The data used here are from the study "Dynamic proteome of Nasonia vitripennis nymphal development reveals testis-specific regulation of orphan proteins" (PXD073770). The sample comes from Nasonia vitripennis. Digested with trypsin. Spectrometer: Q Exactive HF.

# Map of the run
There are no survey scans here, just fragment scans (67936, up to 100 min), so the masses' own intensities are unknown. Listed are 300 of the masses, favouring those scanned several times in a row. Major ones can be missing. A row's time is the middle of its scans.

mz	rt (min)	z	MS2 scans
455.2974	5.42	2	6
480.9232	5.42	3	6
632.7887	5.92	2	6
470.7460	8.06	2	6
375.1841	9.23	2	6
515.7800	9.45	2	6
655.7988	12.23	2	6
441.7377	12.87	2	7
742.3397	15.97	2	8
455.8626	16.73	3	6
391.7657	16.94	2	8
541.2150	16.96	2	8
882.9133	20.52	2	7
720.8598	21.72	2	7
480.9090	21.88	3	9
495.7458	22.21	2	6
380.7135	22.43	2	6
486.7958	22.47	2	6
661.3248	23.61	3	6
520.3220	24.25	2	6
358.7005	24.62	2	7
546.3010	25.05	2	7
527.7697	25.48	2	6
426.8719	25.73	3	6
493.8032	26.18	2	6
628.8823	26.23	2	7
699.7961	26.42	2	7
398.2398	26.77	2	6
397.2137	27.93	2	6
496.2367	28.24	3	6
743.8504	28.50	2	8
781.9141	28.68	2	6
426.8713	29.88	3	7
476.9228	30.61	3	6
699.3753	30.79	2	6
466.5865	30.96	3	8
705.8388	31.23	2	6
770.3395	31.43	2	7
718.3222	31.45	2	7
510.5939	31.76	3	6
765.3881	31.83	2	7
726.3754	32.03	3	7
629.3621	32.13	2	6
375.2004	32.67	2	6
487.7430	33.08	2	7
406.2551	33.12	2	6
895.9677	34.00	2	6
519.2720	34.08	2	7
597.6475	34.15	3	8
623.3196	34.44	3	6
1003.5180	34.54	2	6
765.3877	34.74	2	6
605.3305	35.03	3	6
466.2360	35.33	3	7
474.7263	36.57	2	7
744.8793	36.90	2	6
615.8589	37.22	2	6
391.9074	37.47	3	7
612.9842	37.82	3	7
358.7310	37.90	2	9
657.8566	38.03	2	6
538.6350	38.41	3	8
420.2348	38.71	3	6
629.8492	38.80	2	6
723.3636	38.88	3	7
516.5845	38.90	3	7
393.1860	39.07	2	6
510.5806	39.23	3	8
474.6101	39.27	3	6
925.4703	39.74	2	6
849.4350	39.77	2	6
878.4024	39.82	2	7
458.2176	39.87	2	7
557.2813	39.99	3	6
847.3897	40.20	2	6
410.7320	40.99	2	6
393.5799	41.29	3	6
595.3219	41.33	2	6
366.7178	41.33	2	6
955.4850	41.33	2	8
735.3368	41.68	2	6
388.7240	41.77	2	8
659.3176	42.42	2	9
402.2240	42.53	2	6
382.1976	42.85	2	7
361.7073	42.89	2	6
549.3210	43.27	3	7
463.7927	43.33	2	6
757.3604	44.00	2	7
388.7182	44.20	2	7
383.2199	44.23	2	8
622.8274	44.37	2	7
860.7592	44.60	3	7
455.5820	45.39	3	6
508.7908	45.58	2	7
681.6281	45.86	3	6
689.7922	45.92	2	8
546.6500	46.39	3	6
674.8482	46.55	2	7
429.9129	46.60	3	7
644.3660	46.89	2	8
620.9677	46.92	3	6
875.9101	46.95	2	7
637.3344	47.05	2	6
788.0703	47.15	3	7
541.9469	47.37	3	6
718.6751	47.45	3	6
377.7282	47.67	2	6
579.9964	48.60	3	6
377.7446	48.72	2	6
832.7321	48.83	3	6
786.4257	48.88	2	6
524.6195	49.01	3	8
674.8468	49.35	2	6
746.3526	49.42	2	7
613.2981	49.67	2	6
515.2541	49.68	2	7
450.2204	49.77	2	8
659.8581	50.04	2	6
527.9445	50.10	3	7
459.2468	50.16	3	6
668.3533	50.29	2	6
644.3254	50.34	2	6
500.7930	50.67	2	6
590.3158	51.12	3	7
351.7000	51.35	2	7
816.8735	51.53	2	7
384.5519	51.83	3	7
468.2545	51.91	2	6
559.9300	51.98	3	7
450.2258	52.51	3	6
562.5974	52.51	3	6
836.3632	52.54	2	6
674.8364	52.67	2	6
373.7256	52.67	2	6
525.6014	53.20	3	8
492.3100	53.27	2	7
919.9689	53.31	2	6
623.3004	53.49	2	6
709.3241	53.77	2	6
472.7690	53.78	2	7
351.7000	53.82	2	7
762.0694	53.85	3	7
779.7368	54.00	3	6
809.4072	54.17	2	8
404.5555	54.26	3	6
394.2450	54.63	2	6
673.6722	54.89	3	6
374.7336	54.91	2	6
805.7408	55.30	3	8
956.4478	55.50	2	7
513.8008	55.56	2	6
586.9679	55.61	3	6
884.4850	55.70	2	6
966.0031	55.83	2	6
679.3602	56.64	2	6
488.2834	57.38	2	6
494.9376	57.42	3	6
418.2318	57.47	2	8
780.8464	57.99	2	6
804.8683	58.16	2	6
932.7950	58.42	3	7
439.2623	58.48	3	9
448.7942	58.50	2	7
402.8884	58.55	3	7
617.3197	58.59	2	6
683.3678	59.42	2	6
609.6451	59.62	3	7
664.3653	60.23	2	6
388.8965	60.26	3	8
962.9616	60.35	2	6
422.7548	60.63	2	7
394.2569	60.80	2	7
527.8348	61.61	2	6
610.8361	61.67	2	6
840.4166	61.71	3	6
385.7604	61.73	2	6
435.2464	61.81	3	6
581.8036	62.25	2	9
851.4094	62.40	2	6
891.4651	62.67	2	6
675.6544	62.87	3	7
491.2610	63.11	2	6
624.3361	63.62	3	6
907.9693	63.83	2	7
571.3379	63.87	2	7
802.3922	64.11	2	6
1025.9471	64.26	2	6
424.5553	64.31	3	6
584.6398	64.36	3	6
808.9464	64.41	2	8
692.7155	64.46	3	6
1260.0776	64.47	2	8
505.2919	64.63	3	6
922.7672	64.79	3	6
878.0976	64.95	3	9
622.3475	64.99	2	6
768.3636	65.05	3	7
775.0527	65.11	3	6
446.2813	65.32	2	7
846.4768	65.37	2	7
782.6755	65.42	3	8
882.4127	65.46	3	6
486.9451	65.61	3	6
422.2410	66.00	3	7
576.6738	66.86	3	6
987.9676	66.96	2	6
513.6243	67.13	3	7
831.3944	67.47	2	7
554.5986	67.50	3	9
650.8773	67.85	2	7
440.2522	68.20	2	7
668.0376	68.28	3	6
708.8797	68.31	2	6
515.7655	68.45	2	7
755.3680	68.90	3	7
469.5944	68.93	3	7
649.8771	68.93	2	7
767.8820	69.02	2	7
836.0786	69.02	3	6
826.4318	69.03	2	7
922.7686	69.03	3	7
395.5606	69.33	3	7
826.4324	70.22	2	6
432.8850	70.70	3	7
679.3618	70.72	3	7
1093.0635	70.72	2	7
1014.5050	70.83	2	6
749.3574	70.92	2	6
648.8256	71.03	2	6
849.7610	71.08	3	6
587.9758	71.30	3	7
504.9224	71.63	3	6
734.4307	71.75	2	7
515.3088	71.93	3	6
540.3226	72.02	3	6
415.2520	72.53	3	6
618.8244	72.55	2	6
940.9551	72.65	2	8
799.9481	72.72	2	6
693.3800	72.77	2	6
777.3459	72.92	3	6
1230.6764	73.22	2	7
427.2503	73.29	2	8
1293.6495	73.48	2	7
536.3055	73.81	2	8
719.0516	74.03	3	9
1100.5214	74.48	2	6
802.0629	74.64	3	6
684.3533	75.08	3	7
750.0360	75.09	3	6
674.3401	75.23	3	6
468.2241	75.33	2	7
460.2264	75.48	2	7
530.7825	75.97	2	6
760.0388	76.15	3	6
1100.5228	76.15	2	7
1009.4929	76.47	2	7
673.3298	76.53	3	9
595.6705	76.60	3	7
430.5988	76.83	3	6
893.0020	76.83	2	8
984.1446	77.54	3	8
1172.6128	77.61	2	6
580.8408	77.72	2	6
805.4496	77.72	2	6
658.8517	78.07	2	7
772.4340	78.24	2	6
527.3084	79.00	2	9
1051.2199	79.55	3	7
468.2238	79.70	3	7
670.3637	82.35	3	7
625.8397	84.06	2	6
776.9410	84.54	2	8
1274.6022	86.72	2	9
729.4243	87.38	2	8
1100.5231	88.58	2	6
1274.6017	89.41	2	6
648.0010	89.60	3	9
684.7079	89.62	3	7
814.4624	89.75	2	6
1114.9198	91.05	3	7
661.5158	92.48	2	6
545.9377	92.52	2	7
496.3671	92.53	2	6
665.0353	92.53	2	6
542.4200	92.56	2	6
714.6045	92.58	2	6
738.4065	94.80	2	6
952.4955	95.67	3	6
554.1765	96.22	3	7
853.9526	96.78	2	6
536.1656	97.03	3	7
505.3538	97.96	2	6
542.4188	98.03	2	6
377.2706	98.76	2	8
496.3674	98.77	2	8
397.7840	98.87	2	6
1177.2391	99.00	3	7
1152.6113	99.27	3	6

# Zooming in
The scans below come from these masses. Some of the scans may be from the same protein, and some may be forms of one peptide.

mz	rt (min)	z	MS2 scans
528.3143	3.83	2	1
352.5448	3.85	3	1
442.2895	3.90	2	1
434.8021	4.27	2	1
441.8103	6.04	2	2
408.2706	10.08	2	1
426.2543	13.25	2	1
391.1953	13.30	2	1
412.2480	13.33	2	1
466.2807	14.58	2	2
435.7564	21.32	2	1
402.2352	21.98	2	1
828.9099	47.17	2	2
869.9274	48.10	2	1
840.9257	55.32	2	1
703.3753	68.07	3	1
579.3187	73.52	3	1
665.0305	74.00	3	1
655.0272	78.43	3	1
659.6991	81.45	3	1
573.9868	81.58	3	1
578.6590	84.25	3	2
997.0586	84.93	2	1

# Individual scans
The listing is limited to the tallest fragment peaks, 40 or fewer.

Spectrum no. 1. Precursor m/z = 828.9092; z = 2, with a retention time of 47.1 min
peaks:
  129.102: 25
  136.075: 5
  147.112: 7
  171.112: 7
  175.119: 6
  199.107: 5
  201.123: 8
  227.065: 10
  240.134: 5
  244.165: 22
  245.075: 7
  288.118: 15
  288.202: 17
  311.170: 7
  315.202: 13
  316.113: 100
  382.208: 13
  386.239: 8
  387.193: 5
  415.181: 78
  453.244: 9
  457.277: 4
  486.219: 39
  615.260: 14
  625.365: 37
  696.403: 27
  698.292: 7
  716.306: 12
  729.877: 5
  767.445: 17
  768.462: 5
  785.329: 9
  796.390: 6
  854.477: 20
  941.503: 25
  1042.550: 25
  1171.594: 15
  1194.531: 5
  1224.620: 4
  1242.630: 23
Peaks accounted for: y1 +K at 147.112, y2 +P at 244.165, y3 +A at 315.202, y4 +A at 386.239, y5 +A at 457.277, y7 +PA at 625.365, y8 +A at 696.403, y9 +A at 767.445, y10 +S at 854.477, y11 +S at 941.503, y12 +T at 1042.550, y13 +E at 1171.594, y14 +A at 1242.630, b2 +(ac)-SD at 245.075, b3 +A at 316.113, b4 +V at 415.181, b5 +A at 486.219, b6 +E at 615.260, b7 +T at 716.306, y1-H2O at 129.102, y14-H2O at 1224.620, b2-H2O at 227.065, b7-H2O at 698.292, b8-H2O at 785.329, a3 at 288.118, internal AV at 171.112, internal AAP at 240.134, internal AAPA at 311.170, internal PAAAA at 382.208
Proposed peptide: (ac)-SDAVAETSSAAPAAAAPK
Match confidence: 99%
Source protein: H15 domain-containing protein (A0A7M7LNX1)

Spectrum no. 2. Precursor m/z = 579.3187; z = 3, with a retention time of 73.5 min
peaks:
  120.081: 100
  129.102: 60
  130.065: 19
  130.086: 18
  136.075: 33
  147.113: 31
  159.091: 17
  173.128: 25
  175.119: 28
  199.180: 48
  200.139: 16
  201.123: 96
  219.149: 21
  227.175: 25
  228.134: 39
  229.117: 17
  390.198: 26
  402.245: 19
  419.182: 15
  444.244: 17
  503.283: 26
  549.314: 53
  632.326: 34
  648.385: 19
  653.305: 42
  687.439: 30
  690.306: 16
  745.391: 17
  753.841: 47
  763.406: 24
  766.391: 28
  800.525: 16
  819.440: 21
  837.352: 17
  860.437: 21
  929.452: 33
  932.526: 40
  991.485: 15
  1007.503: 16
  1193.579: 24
Peaks accounted for: y1 +K at 147.113, y7 at 687.439, y8 +L at 800.525, b8 at 837.352, b8²⁺ at 419.182, y1-H2O at 129.102, y1-NH3 at 130.086
Proposed peptide: THPPAGEM(ox)VLAAITALK
Match confidence: 90%
Source protein: a variant or close relative of H15 domain-containing protein (A0A7M7LNX1)
Probably mixed in: VTDKVWFDIEIGGEK (3+, m/z 579.30): b2 at 201.123, y4 at 390.198, b4 at 444.244, y5 at 503.283, y6 at 632.326, y8 at 860.437, b8 at 991.485, y9 at 1007.503, y10 at 1193.579

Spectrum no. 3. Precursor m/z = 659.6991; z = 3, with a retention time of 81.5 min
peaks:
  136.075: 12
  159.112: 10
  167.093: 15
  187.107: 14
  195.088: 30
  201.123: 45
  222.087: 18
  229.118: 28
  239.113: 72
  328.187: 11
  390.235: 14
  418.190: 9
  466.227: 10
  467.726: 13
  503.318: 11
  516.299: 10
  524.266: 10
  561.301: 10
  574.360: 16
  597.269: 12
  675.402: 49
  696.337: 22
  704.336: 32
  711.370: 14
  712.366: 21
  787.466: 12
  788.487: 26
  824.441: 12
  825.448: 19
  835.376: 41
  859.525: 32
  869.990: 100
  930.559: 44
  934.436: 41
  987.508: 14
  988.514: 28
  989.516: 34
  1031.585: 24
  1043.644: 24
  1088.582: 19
Peaks accounted for: y3 +KDK at 390.235, y4 +L at 503.318, y5 +A at 574.360, y6 +T at 675.402, y7 +I at 788.487, y8 +A at 859.525, y9 +A at 930.559, y10 +L at 1043.644, y17²⁺ at 869.990, b2 +TH at 239.113, b7 at 704.336, b8 +M at 835.376, b8²⁺ at 418.190, b9 +V at 934.436, b9²⁺ at 467.726, b10²⁺ +L at 524.266, y3-NH3²⁺ at 187.107, internal PPAAE at 466.227, internal PPAAEM at 597.269
Proposed peptide: THPPAAEMVLAAITALKDK
Match confidence: 99%
Source protein: H15 domain-containing protein (A0A7M7LNX1)

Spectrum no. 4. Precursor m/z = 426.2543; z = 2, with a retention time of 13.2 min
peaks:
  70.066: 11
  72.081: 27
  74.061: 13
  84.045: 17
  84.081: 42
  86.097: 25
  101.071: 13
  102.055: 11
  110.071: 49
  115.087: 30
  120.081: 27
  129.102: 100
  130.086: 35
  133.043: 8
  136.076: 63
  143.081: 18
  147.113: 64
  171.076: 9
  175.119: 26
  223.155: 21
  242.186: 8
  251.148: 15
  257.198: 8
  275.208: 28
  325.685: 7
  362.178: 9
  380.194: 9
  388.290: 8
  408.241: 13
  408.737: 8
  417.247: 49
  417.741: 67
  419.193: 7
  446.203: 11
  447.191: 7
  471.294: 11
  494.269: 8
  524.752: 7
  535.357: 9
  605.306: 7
Peaks accounted for: y1 +K at 147.113, y2 +K at 275.208, y3 +I at 388.290, y4 +F at 535.357, y1-H2O at 129.102, y1-NH3 at 130.086, y2-H2O at 257.198, b4-H2O at 446.203, b4-NH3 at 447.191, a1 at 101.071, parent-H2O²⁺ at 417.247, parent-NH3²⁺ at 417.741, T immonium at 74.061, Q-NH3 immonium at 84.045, K-NH3 immonium at 84.081, L/I immonium at 86.097, F immonium at 120.081
Proposed peptide: QSTFIKK
Match confidence: 99%
Source protein: H15 domain-containing protein (A0A7M7LNX1)

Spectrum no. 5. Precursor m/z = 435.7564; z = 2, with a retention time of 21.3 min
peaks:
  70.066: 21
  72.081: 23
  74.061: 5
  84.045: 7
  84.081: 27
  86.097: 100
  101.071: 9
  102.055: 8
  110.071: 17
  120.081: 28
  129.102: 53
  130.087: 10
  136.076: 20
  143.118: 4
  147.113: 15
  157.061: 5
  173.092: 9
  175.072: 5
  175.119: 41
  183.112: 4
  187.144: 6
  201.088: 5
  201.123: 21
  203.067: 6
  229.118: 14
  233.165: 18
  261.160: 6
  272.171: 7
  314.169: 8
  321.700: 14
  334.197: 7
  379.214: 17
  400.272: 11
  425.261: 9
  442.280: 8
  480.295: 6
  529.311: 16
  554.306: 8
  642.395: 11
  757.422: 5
Peaks accounted for: y1 +R at 175.119, y2 +P at 272.171, y3 +K at 400.272, y4 +E at 529.311, y5 +I at 642.395, y5²⁺ at 321.700, y6 +D at 757.422, y6²⁺ at 379.214, b2 +ID at 229.118, a2 at 201.123, P immonium at 70.066, E-H2O immonium at 84.045, K-NH3 immonium at 84.081, L/I immonium at 86.097, E immonium at 102.055
Proposed peptide: IDIEKPR
Match confidence: 99%
Source protein: Sidoreflexin (A0A7M7QWC7)

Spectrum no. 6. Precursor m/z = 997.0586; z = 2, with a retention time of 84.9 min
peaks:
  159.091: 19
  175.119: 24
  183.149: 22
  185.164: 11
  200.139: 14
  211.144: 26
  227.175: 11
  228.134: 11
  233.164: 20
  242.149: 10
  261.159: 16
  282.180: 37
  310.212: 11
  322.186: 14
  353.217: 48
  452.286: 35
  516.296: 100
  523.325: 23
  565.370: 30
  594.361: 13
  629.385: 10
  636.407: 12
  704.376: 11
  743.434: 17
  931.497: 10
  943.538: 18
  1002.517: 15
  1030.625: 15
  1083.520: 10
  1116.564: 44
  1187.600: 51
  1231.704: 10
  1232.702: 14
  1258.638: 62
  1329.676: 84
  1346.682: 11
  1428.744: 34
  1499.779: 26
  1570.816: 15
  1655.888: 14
Peaks accounted for: y1 +R at 175.119, y4 +PLM at 516.296, y5 +I at 629.385, y8 +C(cam)VN at 1002.517, y9 +N at 1116.564, y10 +A at 1187.600, y11 +A at 1258.638, y12 +A at 1329.676, y13 +V at 1428.744, y14 +A at 1499.779, y15 +A at 1570.816, b3 +LVP at 310.212, b6 +LAA at 565.370, a2 at 185.164, internal PL-CO at 183.149, internal NI-CO at 200.139, internal PL at 211.144, internal NI at 228.134, internal AAV at 242.149, internal PLA at 282.180, internal PLAA at 353.217, internal PLAAV at 452.286, internal PLAAVA at 523.325
Proposed peptide: LVPLAAVAAANC(cam)VNIPLMR
Match confidence: 99%
Source protein: Sidoreflexin (A0A7M7QWC7)

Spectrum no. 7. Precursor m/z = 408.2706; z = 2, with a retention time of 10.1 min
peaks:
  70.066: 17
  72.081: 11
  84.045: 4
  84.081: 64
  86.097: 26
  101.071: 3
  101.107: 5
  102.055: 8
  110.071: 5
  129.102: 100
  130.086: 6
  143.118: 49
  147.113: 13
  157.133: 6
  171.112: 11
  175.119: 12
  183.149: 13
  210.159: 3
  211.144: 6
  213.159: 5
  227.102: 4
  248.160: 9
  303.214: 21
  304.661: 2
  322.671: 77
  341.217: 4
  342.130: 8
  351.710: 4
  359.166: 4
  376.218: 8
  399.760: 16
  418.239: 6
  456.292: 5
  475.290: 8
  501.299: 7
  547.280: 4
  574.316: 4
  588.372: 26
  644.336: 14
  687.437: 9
Peaks accounted for: y1 +K at 147.113, y2 +T at 248.160, y3 +Q at 376.218, y4 +V at 475.290, y5 +I at 588.372, y6 +V at 687.437, y1-H2O at 129.102, y1-NH3 at 130.086, b2-H2O at 210.159, b2-NH3 at 211.144, a1 at 101.107, parent-NH3²⁺ at 399.760, internal IVQ at 341.217, V immonium at 72.081, Q-NH3 immonium at 84.045, K-NH3 immonium at 84.081, L/I immonium at 86.097, Q immonium at 101.071
Proposed peptide: KVIVQTK
Match confidence: 99%
Source protein: a variant or close relative of H15 domain-containing protein (A0A7M7LNX1)

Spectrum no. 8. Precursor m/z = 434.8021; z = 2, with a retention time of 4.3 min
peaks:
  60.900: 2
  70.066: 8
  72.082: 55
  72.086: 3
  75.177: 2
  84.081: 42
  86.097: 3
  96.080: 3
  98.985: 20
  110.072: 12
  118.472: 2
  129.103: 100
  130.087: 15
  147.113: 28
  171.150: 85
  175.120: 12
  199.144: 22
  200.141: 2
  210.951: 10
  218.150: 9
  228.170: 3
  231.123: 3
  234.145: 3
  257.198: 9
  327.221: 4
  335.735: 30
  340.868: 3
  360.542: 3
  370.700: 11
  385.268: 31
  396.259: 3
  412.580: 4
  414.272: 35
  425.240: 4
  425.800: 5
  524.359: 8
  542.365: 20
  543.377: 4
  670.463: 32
Peaks accounted for: y1 +K at 147.113, y2 +A at 218.150, y4 +PV at 414.272, y5 +K at 542.365, y6 +K at 670.463, y6²⁺ at 335.735, y7²⁺ +V at 385.268, b2 +VV at 199.144, b4²⁺ +KK at 228.170, y1-H2O at 129.103, y1-NH3 at 130.087, y2-H2O at 200.141, y4-H2O at 396.259, y6-NH3²⁺ at 327.221, a2 at 171.150, parent-H2O²⁺ at 425.800, internal KK at 257.198, P immonium at 70.066, V immonium at 72.082, K-NH3 immonium at 84.081
Proposed peptide: VVKKPVAK
Match confidence: 95%
Source protein: H15 domain-containing protein (A0A7M7LNX1)

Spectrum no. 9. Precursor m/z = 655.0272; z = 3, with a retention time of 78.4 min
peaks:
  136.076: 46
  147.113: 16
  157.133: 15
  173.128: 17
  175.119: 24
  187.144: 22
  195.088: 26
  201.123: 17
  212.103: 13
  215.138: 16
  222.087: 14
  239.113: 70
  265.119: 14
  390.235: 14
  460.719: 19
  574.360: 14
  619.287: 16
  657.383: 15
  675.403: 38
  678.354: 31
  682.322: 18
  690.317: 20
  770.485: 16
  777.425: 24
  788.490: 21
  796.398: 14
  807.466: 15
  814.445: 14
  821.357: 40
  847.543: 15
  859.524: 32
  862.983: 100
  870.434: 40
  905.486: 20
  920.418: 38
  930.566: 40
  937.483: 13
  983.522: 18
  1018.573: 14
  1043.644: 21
Peaks accounted for: y1 +K at 147.113, y3 +KD at 390.235, y5 +AL at 574.360, y6 +T at 675.403, y7 +I at 788.490, y8 +A at 859.524, y9 +A at 930.566, y10 +L at 1043.644, y17²⁺ at 862.983, b2 +TH at 239.113, b7 at 690.317, b8 +M at 821.357, b9 +V at 920.418, b9²⁺ at 460.719, y6-H2O at 657.383, y7-H2O at 770.485, internal IT-CO at 187.144, internal IT at 215.138
Proposed peptide: THPPAGEMVLAAITALKDK
Match confidence: 99%
Source protein: a variant or close relative of H15 domain-containing protein (A0A7M7LNX1)

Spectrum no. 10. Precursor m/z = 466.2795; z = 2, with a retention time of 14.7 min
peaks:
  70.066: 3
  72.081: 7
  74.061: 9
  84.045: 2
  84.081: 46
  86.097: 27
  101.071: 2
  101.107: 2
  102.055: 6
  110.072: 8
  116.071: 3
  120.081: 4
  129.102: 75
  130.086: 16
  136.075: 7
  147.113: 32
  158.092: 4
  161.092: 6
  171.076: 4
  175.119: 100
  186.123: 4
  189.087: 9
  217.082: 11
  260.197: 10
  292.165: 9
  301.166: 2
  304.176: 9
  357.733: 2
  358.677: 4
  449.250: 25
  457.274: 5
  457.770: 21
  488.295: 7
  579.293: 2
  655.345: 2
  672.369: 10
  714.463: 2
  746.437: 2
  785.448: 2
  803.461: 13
Peaks accounted for: y1 +K at 147.113, y2 +I at 260.197, y7 at 746.437, y8 +G at 803.461, b2 +KG at 186.123, b6²⁺ at 301.166, b7 +A at 672.369, b8 +I at 785.448, y1-H2O at 129.102, y1-NH3 at 130.086, b6-H2O²⁺ at 292.165, b7-NH3 at 655.345, a1 at 101.107, parent-H2O²⁺ at 457.274, parent-NH3²⁺ at 457.770, Q-NH3 immonium at 84.045, K-NH3 immonium at 84.081, L/I immonium at 86.097, Q immonium at 101.071
Proposed peptide: KGSSLQAIK
Match confidence: 90%
Source protein: H15 domain-containing protein (A0A7M7LNX1)

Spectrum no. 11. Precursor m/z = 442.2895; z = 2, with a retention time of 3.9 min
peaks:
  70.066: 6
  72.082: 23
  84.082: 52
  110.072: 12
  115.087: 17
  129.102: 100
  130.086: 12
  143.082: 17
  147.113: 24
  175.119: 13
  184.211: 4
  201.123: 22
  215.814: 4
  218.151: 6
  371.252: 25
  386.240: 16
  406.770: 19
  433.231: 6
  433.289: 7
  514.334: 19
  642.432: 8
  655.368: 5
Peaks accounted for: y1 +K at 147.113, y2 +A at 218.151, y4 +PA at 386.240, y5 +K at 514.334, y6 +K at 642.432, y7²⁺ +V at 371.252, y8²⁺ +A at 406.770, b2 +AA at 143.082, y1-H2O at 129.102, y1-NH3 at 130.086, y2-NH3 at 201.123, a2 at 115.087, parent-H2O²⁺ at 433.289, P immonium at 70.066, V immonium at 72.082, K-NH3 immonium at 84.082
Proposed peptide: AAVKKPAAK
Match confidence: 99%
Source protein: H15 domain-containing protein (A0A7M7LNX1)

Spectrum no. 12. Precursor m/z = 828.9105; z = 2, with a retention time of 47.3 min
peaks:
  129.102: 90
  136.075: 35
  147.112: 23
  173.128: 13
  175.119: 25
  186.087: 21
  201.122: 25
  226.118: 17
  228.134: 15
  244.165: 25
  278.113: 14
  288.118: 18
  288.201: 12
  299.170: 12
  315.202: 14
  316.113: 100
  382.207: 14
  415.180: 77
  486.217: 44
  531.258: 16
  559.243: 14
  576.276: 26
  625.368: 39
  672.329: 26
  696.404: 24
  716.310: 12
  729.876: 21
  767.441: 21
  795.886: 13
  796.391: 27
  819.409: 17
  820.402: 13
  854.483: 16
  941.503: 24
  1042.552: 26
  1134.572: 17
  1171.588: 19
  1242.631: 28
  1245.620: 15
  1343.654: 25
Same precursor as scan 1 and at about the same time. Shared peaks include scan 1's y3, y7, y8, y9, y11, y12, y13 and y14.
Peaks accounted for: y1 +K at 147.112, y2 +P at 244.165, y3 +A at 315.202, y7 at 625.368, y8 +A at 696.404, y9 +A at 767.441, y11 +SS at 941.503, y12 +T at 1042.552, y13 +E at 1171.588, y14 +A at 1242.631, b3 +(ac)-SDA at 316.113, b4 +V at 415.180, b5 +A at 486.217, b7 +ET at 716.310, y1-H2O at 129.102, a3 at 288.118, parent-NH3²⁺ at 820.402, internal PAAAA at 382.207
Proposed peptide: (ac)-SDAVAETSSAAPAAAAPK
Match confidence: 99%
Source protein: H15 domain-containing protein (A0A7M7LNX1)

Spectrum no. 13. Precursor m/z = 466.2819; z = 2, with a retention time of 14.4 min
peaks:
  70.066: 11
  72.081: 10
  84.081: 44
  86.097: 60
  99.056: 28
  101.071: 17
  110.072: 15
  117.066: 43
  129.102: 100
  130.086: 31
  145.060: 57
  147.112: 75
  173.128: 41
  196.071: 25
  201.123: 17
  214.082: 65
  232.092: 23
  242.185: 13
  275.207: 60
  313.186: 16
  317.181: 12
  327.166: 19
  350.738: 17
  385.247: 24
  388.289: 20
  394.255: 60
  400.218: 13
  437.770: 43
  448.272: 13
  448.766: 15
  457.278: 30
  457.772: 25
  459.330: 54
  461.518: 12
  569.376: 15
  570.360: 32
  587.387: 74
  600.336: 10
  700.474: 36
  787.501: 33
Peaks accounted for: y1 +K at 147.112, y2 +K at 275.207, y3 +I at 388.289, y4 +A at 459.330, y5 +Q at 587.387, y6 +L at 700.474, y6²⁺ at 350.738, y7 +S at 787.501, y7²⁺ at 394.255, y8²⁺ +S at 437.770, b2 +GS at 145.060, b3 +S at 232.092, y1-H2O at 129.102, y1-NH3 at 130.086, y5-NH3 at 570.360, y7-H2O²⁺ at 385.247, b3-H2O at 214.082, b4-H2O at 327.166, a2 at 117.066, parent-H2O²⁺ at 457.278, parent-NH3²⁺ at 457.772, internal SL-CO at 173.128, internal SL at 201.123, internal IK at 242.185, internal LQA at 313.186, internal SLQA at 400.218, K-NH3 immonium at 84.081, L/I immonium at 86.097, Q immonium at 101.071
Proposed peptide: GSSLQAIKK
Match confidence: 99%
Source protein: H15 domain-containing protein (A0A7M7LNX1)

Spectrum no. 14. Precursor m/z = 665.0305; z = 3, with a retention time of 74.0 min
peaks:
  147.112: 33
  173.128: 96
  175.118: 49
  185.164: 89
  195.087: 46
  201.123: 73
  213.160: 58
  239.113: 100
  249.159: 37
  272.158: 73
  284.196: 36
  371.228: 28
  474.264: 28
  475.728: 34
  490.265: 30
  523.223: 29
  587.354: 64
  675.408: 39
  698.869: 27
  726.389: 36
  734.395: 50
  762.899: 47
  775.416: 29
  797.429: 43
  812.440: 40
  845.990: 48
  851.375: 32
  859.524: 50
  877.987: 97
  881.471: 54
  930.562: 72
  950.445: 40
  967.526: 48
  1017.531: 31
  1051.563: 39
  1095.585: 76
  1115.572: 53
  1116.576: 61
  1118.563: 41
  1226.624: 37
Against scan 3, this peptide measures about 15.99 Da heavier. Recurring here: that scan's b2, y6, y8 and y9. Moved by the same mass, divided by the ion's charge: that scan's b8 to 851.375, b9 to 950.445, b9²⁺ to 475.728, y17²⁺ to 877.987.
Peaks accounted for: y1 +K at 147.112, y6 at 675.408, y8 +AI at 859.524, y9 +A at 930.562, y17²⁺ at 877.987, b2 +TH at 239.113, b8 at 851.375, b9 +V at 950.445, b9²⁺ at 475.728, y17-CH4SO²⁺ at 845.990, internal VLA at 284.196
Proposed peptide: THPPAAEM(ox)VLAAITALKDK
Match confidence: 90%
Source protein: H15 domain-containing protein (A0A7M7LNX1)

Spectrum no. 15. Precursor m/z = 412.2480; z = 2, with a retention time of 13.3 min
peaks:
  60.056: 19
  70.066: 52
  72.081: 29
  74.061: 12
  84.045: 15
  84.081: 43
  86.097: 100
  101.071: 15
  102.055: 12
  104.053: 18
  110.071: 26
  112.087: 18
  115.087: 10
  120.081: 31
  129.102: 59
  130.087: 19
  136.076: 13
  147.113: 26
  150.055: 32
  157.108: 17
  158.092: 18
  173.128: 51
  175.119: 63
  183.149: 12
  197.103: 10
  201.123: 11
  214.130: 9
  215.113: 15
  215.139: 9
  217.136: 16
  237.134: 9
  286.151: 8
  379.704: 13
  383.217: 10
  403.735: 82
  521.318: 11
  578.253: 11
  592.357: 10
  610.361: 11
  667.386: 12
Peaks accounted for: y1 +R at 175.119, y6 at 610.361, y7 +G at 667.386, b2 +RG at 214.130, b5 +PPL at 521.318, b6 +A at 592.357, y1-H2O at 157.108, y1-NH3 at 158.092, y2-NH3 at 215.113, y3-NH3 at 286.151, b2-NH3 at 197.103, parent-NH3²⁺ at 403.735, P immonium at 70.066, L/I immonium at 86.097, R-NH3 immonium at 112.087
Proposed peptide: RGPPLAGR
Match confidence: 99%
Source protein: Sidoreflexin (A0A7M7QWC7)

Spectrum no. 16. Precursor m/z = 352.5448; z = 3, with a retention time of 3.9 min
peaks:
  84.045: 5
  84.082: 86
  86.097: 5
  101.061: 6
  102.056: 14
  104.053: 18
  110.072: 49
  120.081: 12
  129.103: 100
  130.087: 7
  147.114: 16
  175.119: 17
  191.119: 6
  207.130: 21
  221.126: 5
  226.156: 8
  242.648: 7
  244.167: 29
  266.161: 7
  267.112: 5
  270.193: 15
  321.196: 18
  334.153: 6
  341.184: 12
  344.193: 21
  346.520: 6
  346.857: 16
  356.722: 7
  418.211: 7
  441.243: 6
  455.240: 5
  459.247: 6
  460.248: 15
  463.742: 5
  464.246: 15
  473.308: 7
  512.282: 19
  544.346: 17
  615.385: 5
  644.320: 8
Peaks accounted for: y1 +K at 147.114, y2 +P at 244.167, y4 +TK at 473.308, y5 +A at 544.346, y6 +A at 615.385, y7²⁺ +P at 356.722, b4 at 344.193, b5 +P at 441.243, b5²⁺ at 221.126, b6 +A at 512.282, y1-H2O at 129.103, y1-NH3 at 130.087, y2-H2O at 226.156, internal PAAT at 341.184, K-NH3 immonium at 84.082
Proposed peptide: SGKAPAATKPK
Match confidence: 99%
Source protein: a variant or close relative of H15 domain-containing protein (A0A7M7LNX1)

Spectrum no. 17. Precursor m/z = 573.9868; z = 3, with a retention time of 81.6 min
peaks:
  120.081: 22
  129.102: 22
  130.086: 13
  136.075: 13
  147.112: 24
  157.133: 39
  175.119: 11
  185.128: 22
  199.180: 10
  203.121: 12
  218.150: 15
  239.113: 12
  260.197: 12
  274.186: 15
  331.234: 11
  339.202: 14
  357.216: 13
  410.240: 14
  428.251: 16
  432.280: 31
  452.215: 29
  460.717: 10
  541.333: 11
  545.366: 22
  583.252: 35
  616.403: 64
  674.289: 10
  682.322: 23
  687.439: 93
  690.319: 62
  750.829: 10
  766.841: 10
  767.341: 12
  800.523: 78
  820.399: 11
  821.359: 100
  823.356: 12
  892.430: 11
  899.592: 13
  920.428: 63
Against scan 2, the neutral mass is about 16.00 Da lighter. Recurring here: that scan's y1, y7 and y8. Shifted by that mass: that scan's b8 to 821.359.
Peaks accounted for: y1 +K at 147.112, y2 +L at 260.197, y3 +A at 331.234, y4 +T at 432.280, y5 +I at 545.366, y6 +A at 616.403, y7 +A at 687.439, y8 +L at 800.523, y9 +V at 899.592, b2 +TH at 239.113, b7 at 690.319, b8 +M at 821.359, b9 +V at 920.428, b9²⁺ at 460.717, y1-H2O at 129.102, y1-NH3 at 130.086, a9 at 892.430, internal LA-CO at 157.133, internal LA at 185.128, internal AAIT at 357.216, internal PPAGE at 452.215, internal PPAGEM at 583.252
Proposed peptide: THPPAGEMVLAAITALK
Match confidence: 99%
Source protein: a variant or close relative of H15 domain-containing protein (A0A7M7LNX1)

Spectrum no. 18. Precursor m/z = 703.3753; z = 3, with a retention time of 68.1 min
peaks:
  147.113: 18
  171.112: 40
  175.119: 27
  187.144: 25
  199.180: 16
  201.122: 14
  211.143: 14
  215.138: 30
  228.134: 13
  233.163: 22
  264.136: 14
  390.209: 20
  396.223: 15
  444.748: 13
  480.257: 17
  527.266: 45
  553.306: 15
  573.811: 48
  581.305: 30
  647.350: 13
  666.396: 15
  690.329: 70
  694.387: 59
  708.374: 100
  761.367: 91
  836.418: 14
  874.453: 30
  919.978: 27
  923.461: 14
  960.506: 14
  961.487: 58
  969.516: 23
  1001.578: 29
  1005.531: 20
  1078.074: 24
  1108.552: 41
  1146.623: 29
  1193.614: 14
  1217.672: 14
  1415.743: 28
Peaks accounted for: y1 +K at 147.113, y16²⁺ at 919.978, y17²⁺ +V at 969.516, b2 +VA at 171.112, b7 at 708.374, y2-NH3 at 201.122, y17-H2O²⁺ at 960.506, b6-H2O at 553.306
Proposed peptide: VAVSVDHLEEDVQKEVLAK
Match confidence: 60%
Source protein: Sidoreflexin (A0A7M7QWC7), if the peptide is right

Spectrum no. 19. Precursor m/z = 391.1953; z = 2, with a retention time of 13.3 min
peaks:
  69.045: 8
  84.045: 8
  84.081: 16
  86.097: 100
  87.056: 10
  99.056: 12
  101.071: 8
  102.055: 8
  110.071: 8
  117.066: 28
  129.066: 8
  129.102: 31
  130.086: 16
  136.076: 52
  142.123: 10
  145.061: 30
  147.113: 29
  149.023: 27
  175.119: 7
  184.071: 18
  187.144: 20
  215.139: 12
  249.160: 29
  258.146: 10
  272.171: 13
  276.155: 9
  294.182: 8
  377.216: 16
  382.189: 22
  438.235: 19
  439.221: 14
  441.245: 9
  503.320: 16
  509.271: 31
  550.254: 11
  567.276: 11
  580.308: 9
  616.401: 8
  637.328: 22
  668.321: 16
Peaks accounted for: y1 +K at 147.113, y2 +F at 294.182, y4 +GS at 438.235, y5 +A at 509.271, y6 +A at 580.308, y7 +G at 637.328, b2 +GS at 145.061, y1-H2O at 129.102, y1-NH3 at 130.086, b3-H2O at 184.071, a2 at 117.066, parent-H2O²⁺ at 382.189, K-NH3 immonium at 84.081
Proposed peptide: GSGAAGSFK
Match confidence: 99%
Source protein: H15 domain-containing protein (A0A7M7LNX1)

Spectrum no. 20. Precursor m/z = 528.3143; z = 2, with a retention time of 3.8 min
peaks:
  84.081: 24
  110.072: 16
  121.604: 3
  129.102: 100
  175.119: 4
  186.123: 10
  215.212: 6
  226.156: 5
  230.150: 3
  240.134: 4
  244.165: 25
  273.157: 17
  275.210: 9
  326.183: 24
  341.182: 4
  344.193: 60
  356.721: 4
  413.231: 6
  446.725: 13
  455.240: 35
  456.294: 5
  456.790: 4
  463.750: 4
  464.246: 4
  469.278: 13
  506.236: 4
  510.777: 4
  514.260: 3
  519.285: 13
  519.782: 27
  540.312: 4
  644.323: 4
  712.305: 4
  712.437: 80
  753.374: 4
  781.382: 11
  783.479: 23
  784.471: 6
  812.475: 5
Same neutral mass as scan 16, in a different charge state and at about the same time. Recurring here: that scan's b4, y2 and y7²⁺.
Peaks accounted for: y2 +PK at 244.165, y7 at 712.437, y7²⁺ at 356.721, y8 +A at 783.479, y9²⁺ +K at 456.294, b3 +SGK at 273.157, b4 +A at 344.193, b9 at 812.475, y1-H2O at 129.102, y2-H2O at 226.156, b4-H2O at 326.183, a9 at 784.471, internal GK at 186.123, internal TK at 230.150, internal APA at 240.134, internal PAAT at 341.182, internal PAATK at 469.278, K-NH3 immonium at 84.081
Proposed peptide: SGKAPAATKPK
Match confidence: 90%
Source protein: a variant or close relative of H15 domain-containing protein (A0A7M7LNX1)

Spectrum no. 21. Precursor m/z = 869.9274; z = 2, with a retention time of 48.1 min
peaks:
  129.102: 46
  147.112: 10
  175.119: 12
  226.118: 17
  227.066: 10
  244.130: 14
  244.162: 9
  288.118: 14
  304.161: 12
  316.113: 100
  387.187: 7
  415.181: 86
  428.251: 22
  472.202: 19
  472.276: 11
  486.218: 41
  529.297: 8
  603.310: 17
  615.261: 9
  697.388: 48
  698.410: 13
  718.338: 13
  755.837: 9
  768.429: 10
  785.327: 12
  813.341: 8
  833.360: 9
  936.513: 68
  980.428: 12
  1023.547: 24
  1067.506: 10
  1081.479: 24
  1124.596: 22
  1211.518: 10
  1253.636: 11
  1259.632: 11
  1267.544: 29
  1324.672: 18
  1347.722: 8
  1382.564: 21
Peaks accounted for: y1 +K at 147.112, y2 +P at 244.162, y4 +PS at 428.251, y5 +T at 529.297, y7 +PA at 697.388, y8 +A at 768.429, y10 +PA at 936.513, y11 +S at 1023.547, y12 +T at 1124.596, y13 +E at 1253.636, y14 +A at 1324.672, b3 +(ac)-SDA at 316.113, b4 +V at 415.181, b5 +A at 486.218, b6 +E at 615.261, y1-H2O at 129.102, b2-H2O at 227.066, b8-H2O at 785.327, a3 at 288.118, a4 at 387.187
Proposed peptide: (ac)-SDAVAETSPAAPATPSPK
Match confidence: 99%
Source protein: a variant or close relative of H15 domain-containing protein (A0A7M7LNX1)

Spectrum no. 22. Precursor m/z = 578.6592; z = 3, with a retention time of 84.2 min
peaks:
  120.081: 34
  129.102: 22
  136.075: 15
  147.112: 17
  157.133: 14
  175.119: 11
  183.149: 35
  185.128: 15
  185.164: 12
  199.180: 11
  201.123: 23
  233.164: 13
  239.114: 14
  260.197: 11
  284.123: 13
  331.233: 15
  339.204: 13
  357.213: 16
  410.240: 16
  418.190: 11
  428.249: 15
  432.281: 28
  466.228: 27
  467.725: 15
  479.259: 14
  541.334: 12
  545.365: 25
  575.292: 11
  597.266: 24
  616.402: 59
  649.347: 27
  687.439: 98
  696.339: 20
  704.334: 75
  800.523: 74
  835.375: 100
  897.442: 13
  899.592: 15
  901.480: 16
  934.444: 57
Compared with scan 3, this peptide measures about 243.12 Da lighter. The peaks in common include scan 3's b2, b7, b8, b8²⁺, b9 and b9²⁺. Moved by the same mass: scan 3's y3 to 147.112 (y1 here), y4 to 260.197 (y2 here), y5 to 331.233 (y3 here), y6 to 432.281 (y4 here), y7 to 545.365 (y5 here).
Peaks accounted for: y1 +K at 147.112, y2 +L at 260.197, y3 +A at 331.233, y4 +T at 432.281, y5 +I at 545.365, y6 +A at 616.402, y7 +A at 687.439, y8 +L at 800.523, y9 +V at 899.592, b2 +TH at 239.114, b6 at 575.292, b7 +E at 704.334, b8 +M at 835.375, b8²⁺ at 418.190, b9 +V at 934.444, b9²⁺ at 467.725, y1-H2O at 129.102, internal LA-CO at 157.133, internal LA at 185.128, internal AAIT at 357.213, internal PPAAE at 466.228, internal PPAAEM at 597.266
Proposed peptide: THPPAAEMVLAAITALK
Match confidence: 99%
Source protein: H15 domain-containing protein (A0A7M7LNX1)

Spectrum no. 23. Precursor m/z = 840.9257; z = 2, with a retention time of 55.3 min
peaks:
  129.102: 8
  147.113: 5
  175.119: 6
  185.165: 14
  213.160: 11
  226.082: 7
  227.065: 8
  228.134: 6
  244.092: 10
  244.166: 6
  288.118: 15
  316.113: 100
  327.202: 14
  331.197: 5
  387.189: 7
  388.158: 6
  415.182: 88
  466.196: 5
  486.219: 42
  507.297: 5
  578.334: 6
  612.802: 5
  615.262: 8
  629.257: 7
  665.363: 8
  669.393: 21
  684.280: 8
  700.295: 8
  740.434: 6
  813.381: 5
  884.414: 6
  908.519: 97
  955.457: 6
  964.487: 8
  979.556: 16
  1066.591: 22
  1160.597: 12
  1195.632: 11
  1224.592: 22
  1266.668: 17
Peaks accounted for: y1 +K at 147.113, y2 +P at 244.166, y3 +S at 331.197, y7 at 669.393, y8 +A at 740.434, y10 +PA at 908.519, y11 +A at 979.556, y12 +S at 1066.591, y13 +E at 1195.632, y14 +A at 1266.668, b3 +(ac)-SDA at 316.113, b4 +V at 415.182, b5 +A at 486.219, b6 +E at 615.262, y1-H2O at 129.102, b2-H2O at 227.065, b7-H2O at 684.280, a3 at 288.118, a4 at 387.189
Proposed peptide: (ac)-SDAVAESAPAAPAVASPK
Match confidence: 99%
Source protein: a variant or close relative of H15 domain-containing protein (A0A7M7LNX1)

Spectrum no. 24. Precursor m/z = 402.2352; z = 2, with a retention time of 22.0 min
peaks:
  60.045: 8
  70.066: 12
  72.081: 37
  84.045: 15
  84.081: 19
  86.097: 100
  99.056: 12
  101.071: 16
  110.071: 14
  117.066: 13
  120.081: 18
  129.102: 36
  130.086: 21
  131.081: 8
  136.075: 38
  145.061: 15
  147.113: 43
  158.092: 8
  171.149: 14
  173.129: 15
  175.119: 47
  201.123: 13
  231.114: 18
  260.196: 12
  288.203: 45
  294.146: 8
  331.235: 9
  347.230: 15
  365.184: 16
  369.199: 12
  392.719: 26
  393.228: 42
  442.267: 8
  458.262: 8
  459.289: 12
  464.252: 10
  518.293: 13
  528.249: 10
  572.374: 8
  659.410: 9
Relative to scan 13, this peptide measures about 128.09 Da lighter. The peaks in common include that scan's b2 and y1. Moved by the same mass: that scan's y3 to 260.196 (y2 here), y4 to 331.235 (y3 here), y5 to 459.289 (y4 here), y6 to 572.374 (y5 here), y7 to 659.410 (y6 here).
Peaks accounted for: y1 +K at 147.113, y2 +I at 260.196, y3 +A at 331.235, y4 +Q at 459.289, y5 +L at 572.374, y6 +S at 659.410, b2 +GS at 145.061, y1-H2O at 129.102, y1-NH3 at 130.086, y4-NH3 at 442.267, a2 at 117.066, parent-H2O²⁺ at 393.228, S immonium at 60.045, Q-NH3 immonium at 84.045, K-NH3 immonium at 84.081, L/I immonium at 86.097, Q immonium at 101.071
Proposed peptide: GSSLQAIK
Match confidence: 99%
Source protein: H15 domain-containing protein (A0A7M7LNX1)

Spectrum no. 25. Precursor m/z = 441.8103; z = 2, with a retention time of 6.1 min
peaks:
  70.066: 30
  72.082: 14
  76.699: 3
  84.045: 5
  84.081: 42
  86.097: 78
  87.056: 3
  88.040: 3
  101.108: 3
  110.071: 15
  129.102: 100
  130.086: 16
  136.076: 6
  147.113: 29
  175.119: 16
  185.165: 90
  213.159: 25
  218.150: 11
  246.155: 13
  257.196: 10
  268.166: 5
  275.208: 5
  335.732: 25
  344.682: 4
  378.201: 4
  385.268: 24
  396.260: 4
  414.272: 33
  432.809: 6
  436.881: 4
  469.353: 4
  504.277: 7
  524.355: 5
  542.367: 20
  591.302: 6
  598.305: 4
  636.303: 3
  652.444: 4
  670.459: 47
Peaks accounted for: y1 +K at 147.113, y2 +A at 218.150, y4 +PV at 414.272, y5 +K at 542.367, y6 +K at 670.459, y6²⁺ at 335.732, y7²⁺ +V at 385.268, b2 +IV at 213.159, b4 +KK at 469.353, y1-H2O at 129.102, y1-NH3 at 130.086, y4-H2O at 396.260, a2 at 185.165, parent-H2O²⁺ at 432.809, internal KK at 257.196, internal PVA at 268.166, P immonium at 70.066, V immonium at 72.082, K-NH3 immonium at 84.081, L/I immonium at 86.097, K immonium at 101.108
Proposed peptide: IVKKPVAK
Match confidence: 99%
Source protein: a variant or close relative of H15 domain-containing protein (A0A7M7LNX1)

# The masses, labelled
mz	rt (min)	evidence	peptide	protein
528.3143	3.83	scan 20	SGKAPAATKPK	a variant or close relative of H15 domain-containing protein (A0A7M7LNX1)
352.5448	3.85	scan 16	SGKAPAATKPK	a variant or close relative of H15 domain-containing protein (A0A7M7LNX1)
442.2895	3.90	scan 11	AAVKKPAAK	H15 domain-containing protein (A0A7M7LNX1)
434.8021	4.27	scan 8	VVKKPVAK	H15 domain-containing protein (A0A7M7LNX1)
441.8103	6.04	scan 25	IVKKPVAK	a variant or close relative of H15 domain-containing protein (A0A7M7LNX1)
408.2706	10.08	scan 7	KVIVQTK	a variant or close relative of H15 domain-containing protein (A0A7M7LNX1)
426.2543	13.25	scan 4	QSTFIKK	H15 domain-containing protein (A0A7M7LNX1)
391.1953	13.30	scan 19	GSGAAGSFK	H15 domain-containing protein (A0A7M7LNX1)
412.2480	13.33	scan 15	RGPPLAGR	Sidoreflexin (A0A7M7QWC7)
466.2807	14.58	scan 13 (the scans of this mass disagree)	GSSLQAIKK	H15 domain-containing protein (A0A7M7LNX1)
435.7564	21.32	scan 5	IDIEKPR	Sidoreflexin (A0A7M7QWC7)
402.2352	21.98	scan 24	GSSLQAIK	H15 domain-containing protein (A0A7M7LNX1)
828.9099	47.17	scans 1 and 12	(ac)-SDAVAETSSAAPAAAAPK	H15 domain-containing protein (A0A7M7LNX1)
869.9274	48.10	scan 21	(ac)-SDAVAETSPAAPATPSPK	a variant or close relative of H15 domain-containing protein (A0A7M7LNX1)
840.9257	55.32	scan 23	(ac)-SDAVAESAPAAPAVASPK	a variant or close relative of H15 domain-containing protein (A0A7M7LNX1)
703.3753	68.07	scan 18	VAVSVDHLEEDVQKEVLAK (uncertain)	Sidoreflexin (A0A7M7QWC7), if the peptide is right
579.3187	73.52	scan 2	THPPAGEM(ox)VLAAITALK	a variant or close relative of H15 domain-containing protein (A0A7M7LNX1)
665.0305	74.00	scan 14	THPPAAEM(ox)VLAAITALKDK	H15 domain-containing protein (A0A7M7LNX1)
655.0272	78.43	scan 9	THPPAGEMVLAAITALKDK	a variant or close relative of H15 domain-containing protein (A0A7M7LNX1)
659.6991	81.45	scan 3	THPPAAEMVLAAITALKDK	H15 domain-containing protein (A0A7M7LNX1)
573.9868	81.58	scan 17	THPPAGEMVLAAITALK	a variant or close relative of H15 domain-containing protein (A0A7M7LNX1)
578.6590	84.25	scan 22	THPPAAEMVLAAITALK	H15 domain-containing protein (A0A7M7LNX1)
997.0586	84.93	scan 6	LVPLAAVAAANC(cam)VNIPLMR	Sidoreflexin (A0A7M7QWC7)

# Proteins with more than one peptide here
- Scans 1, 2, 3, 4, 7, 8, 9, 10, 11, 12, 13, 14, 16, 17, 19, 20, 21, 22, 23, 24 and 25: 17 peptides of H15 domain-containing protein (A0A7M7LNX1) or of its close relatives.
- Scans 5, 6 and 15: 3 peptides of Sidoreflexin (A0A7M7QWC7). These scans cover residues 8-14 and 172-198 of its 323 residues. Scan 18 may belong here too.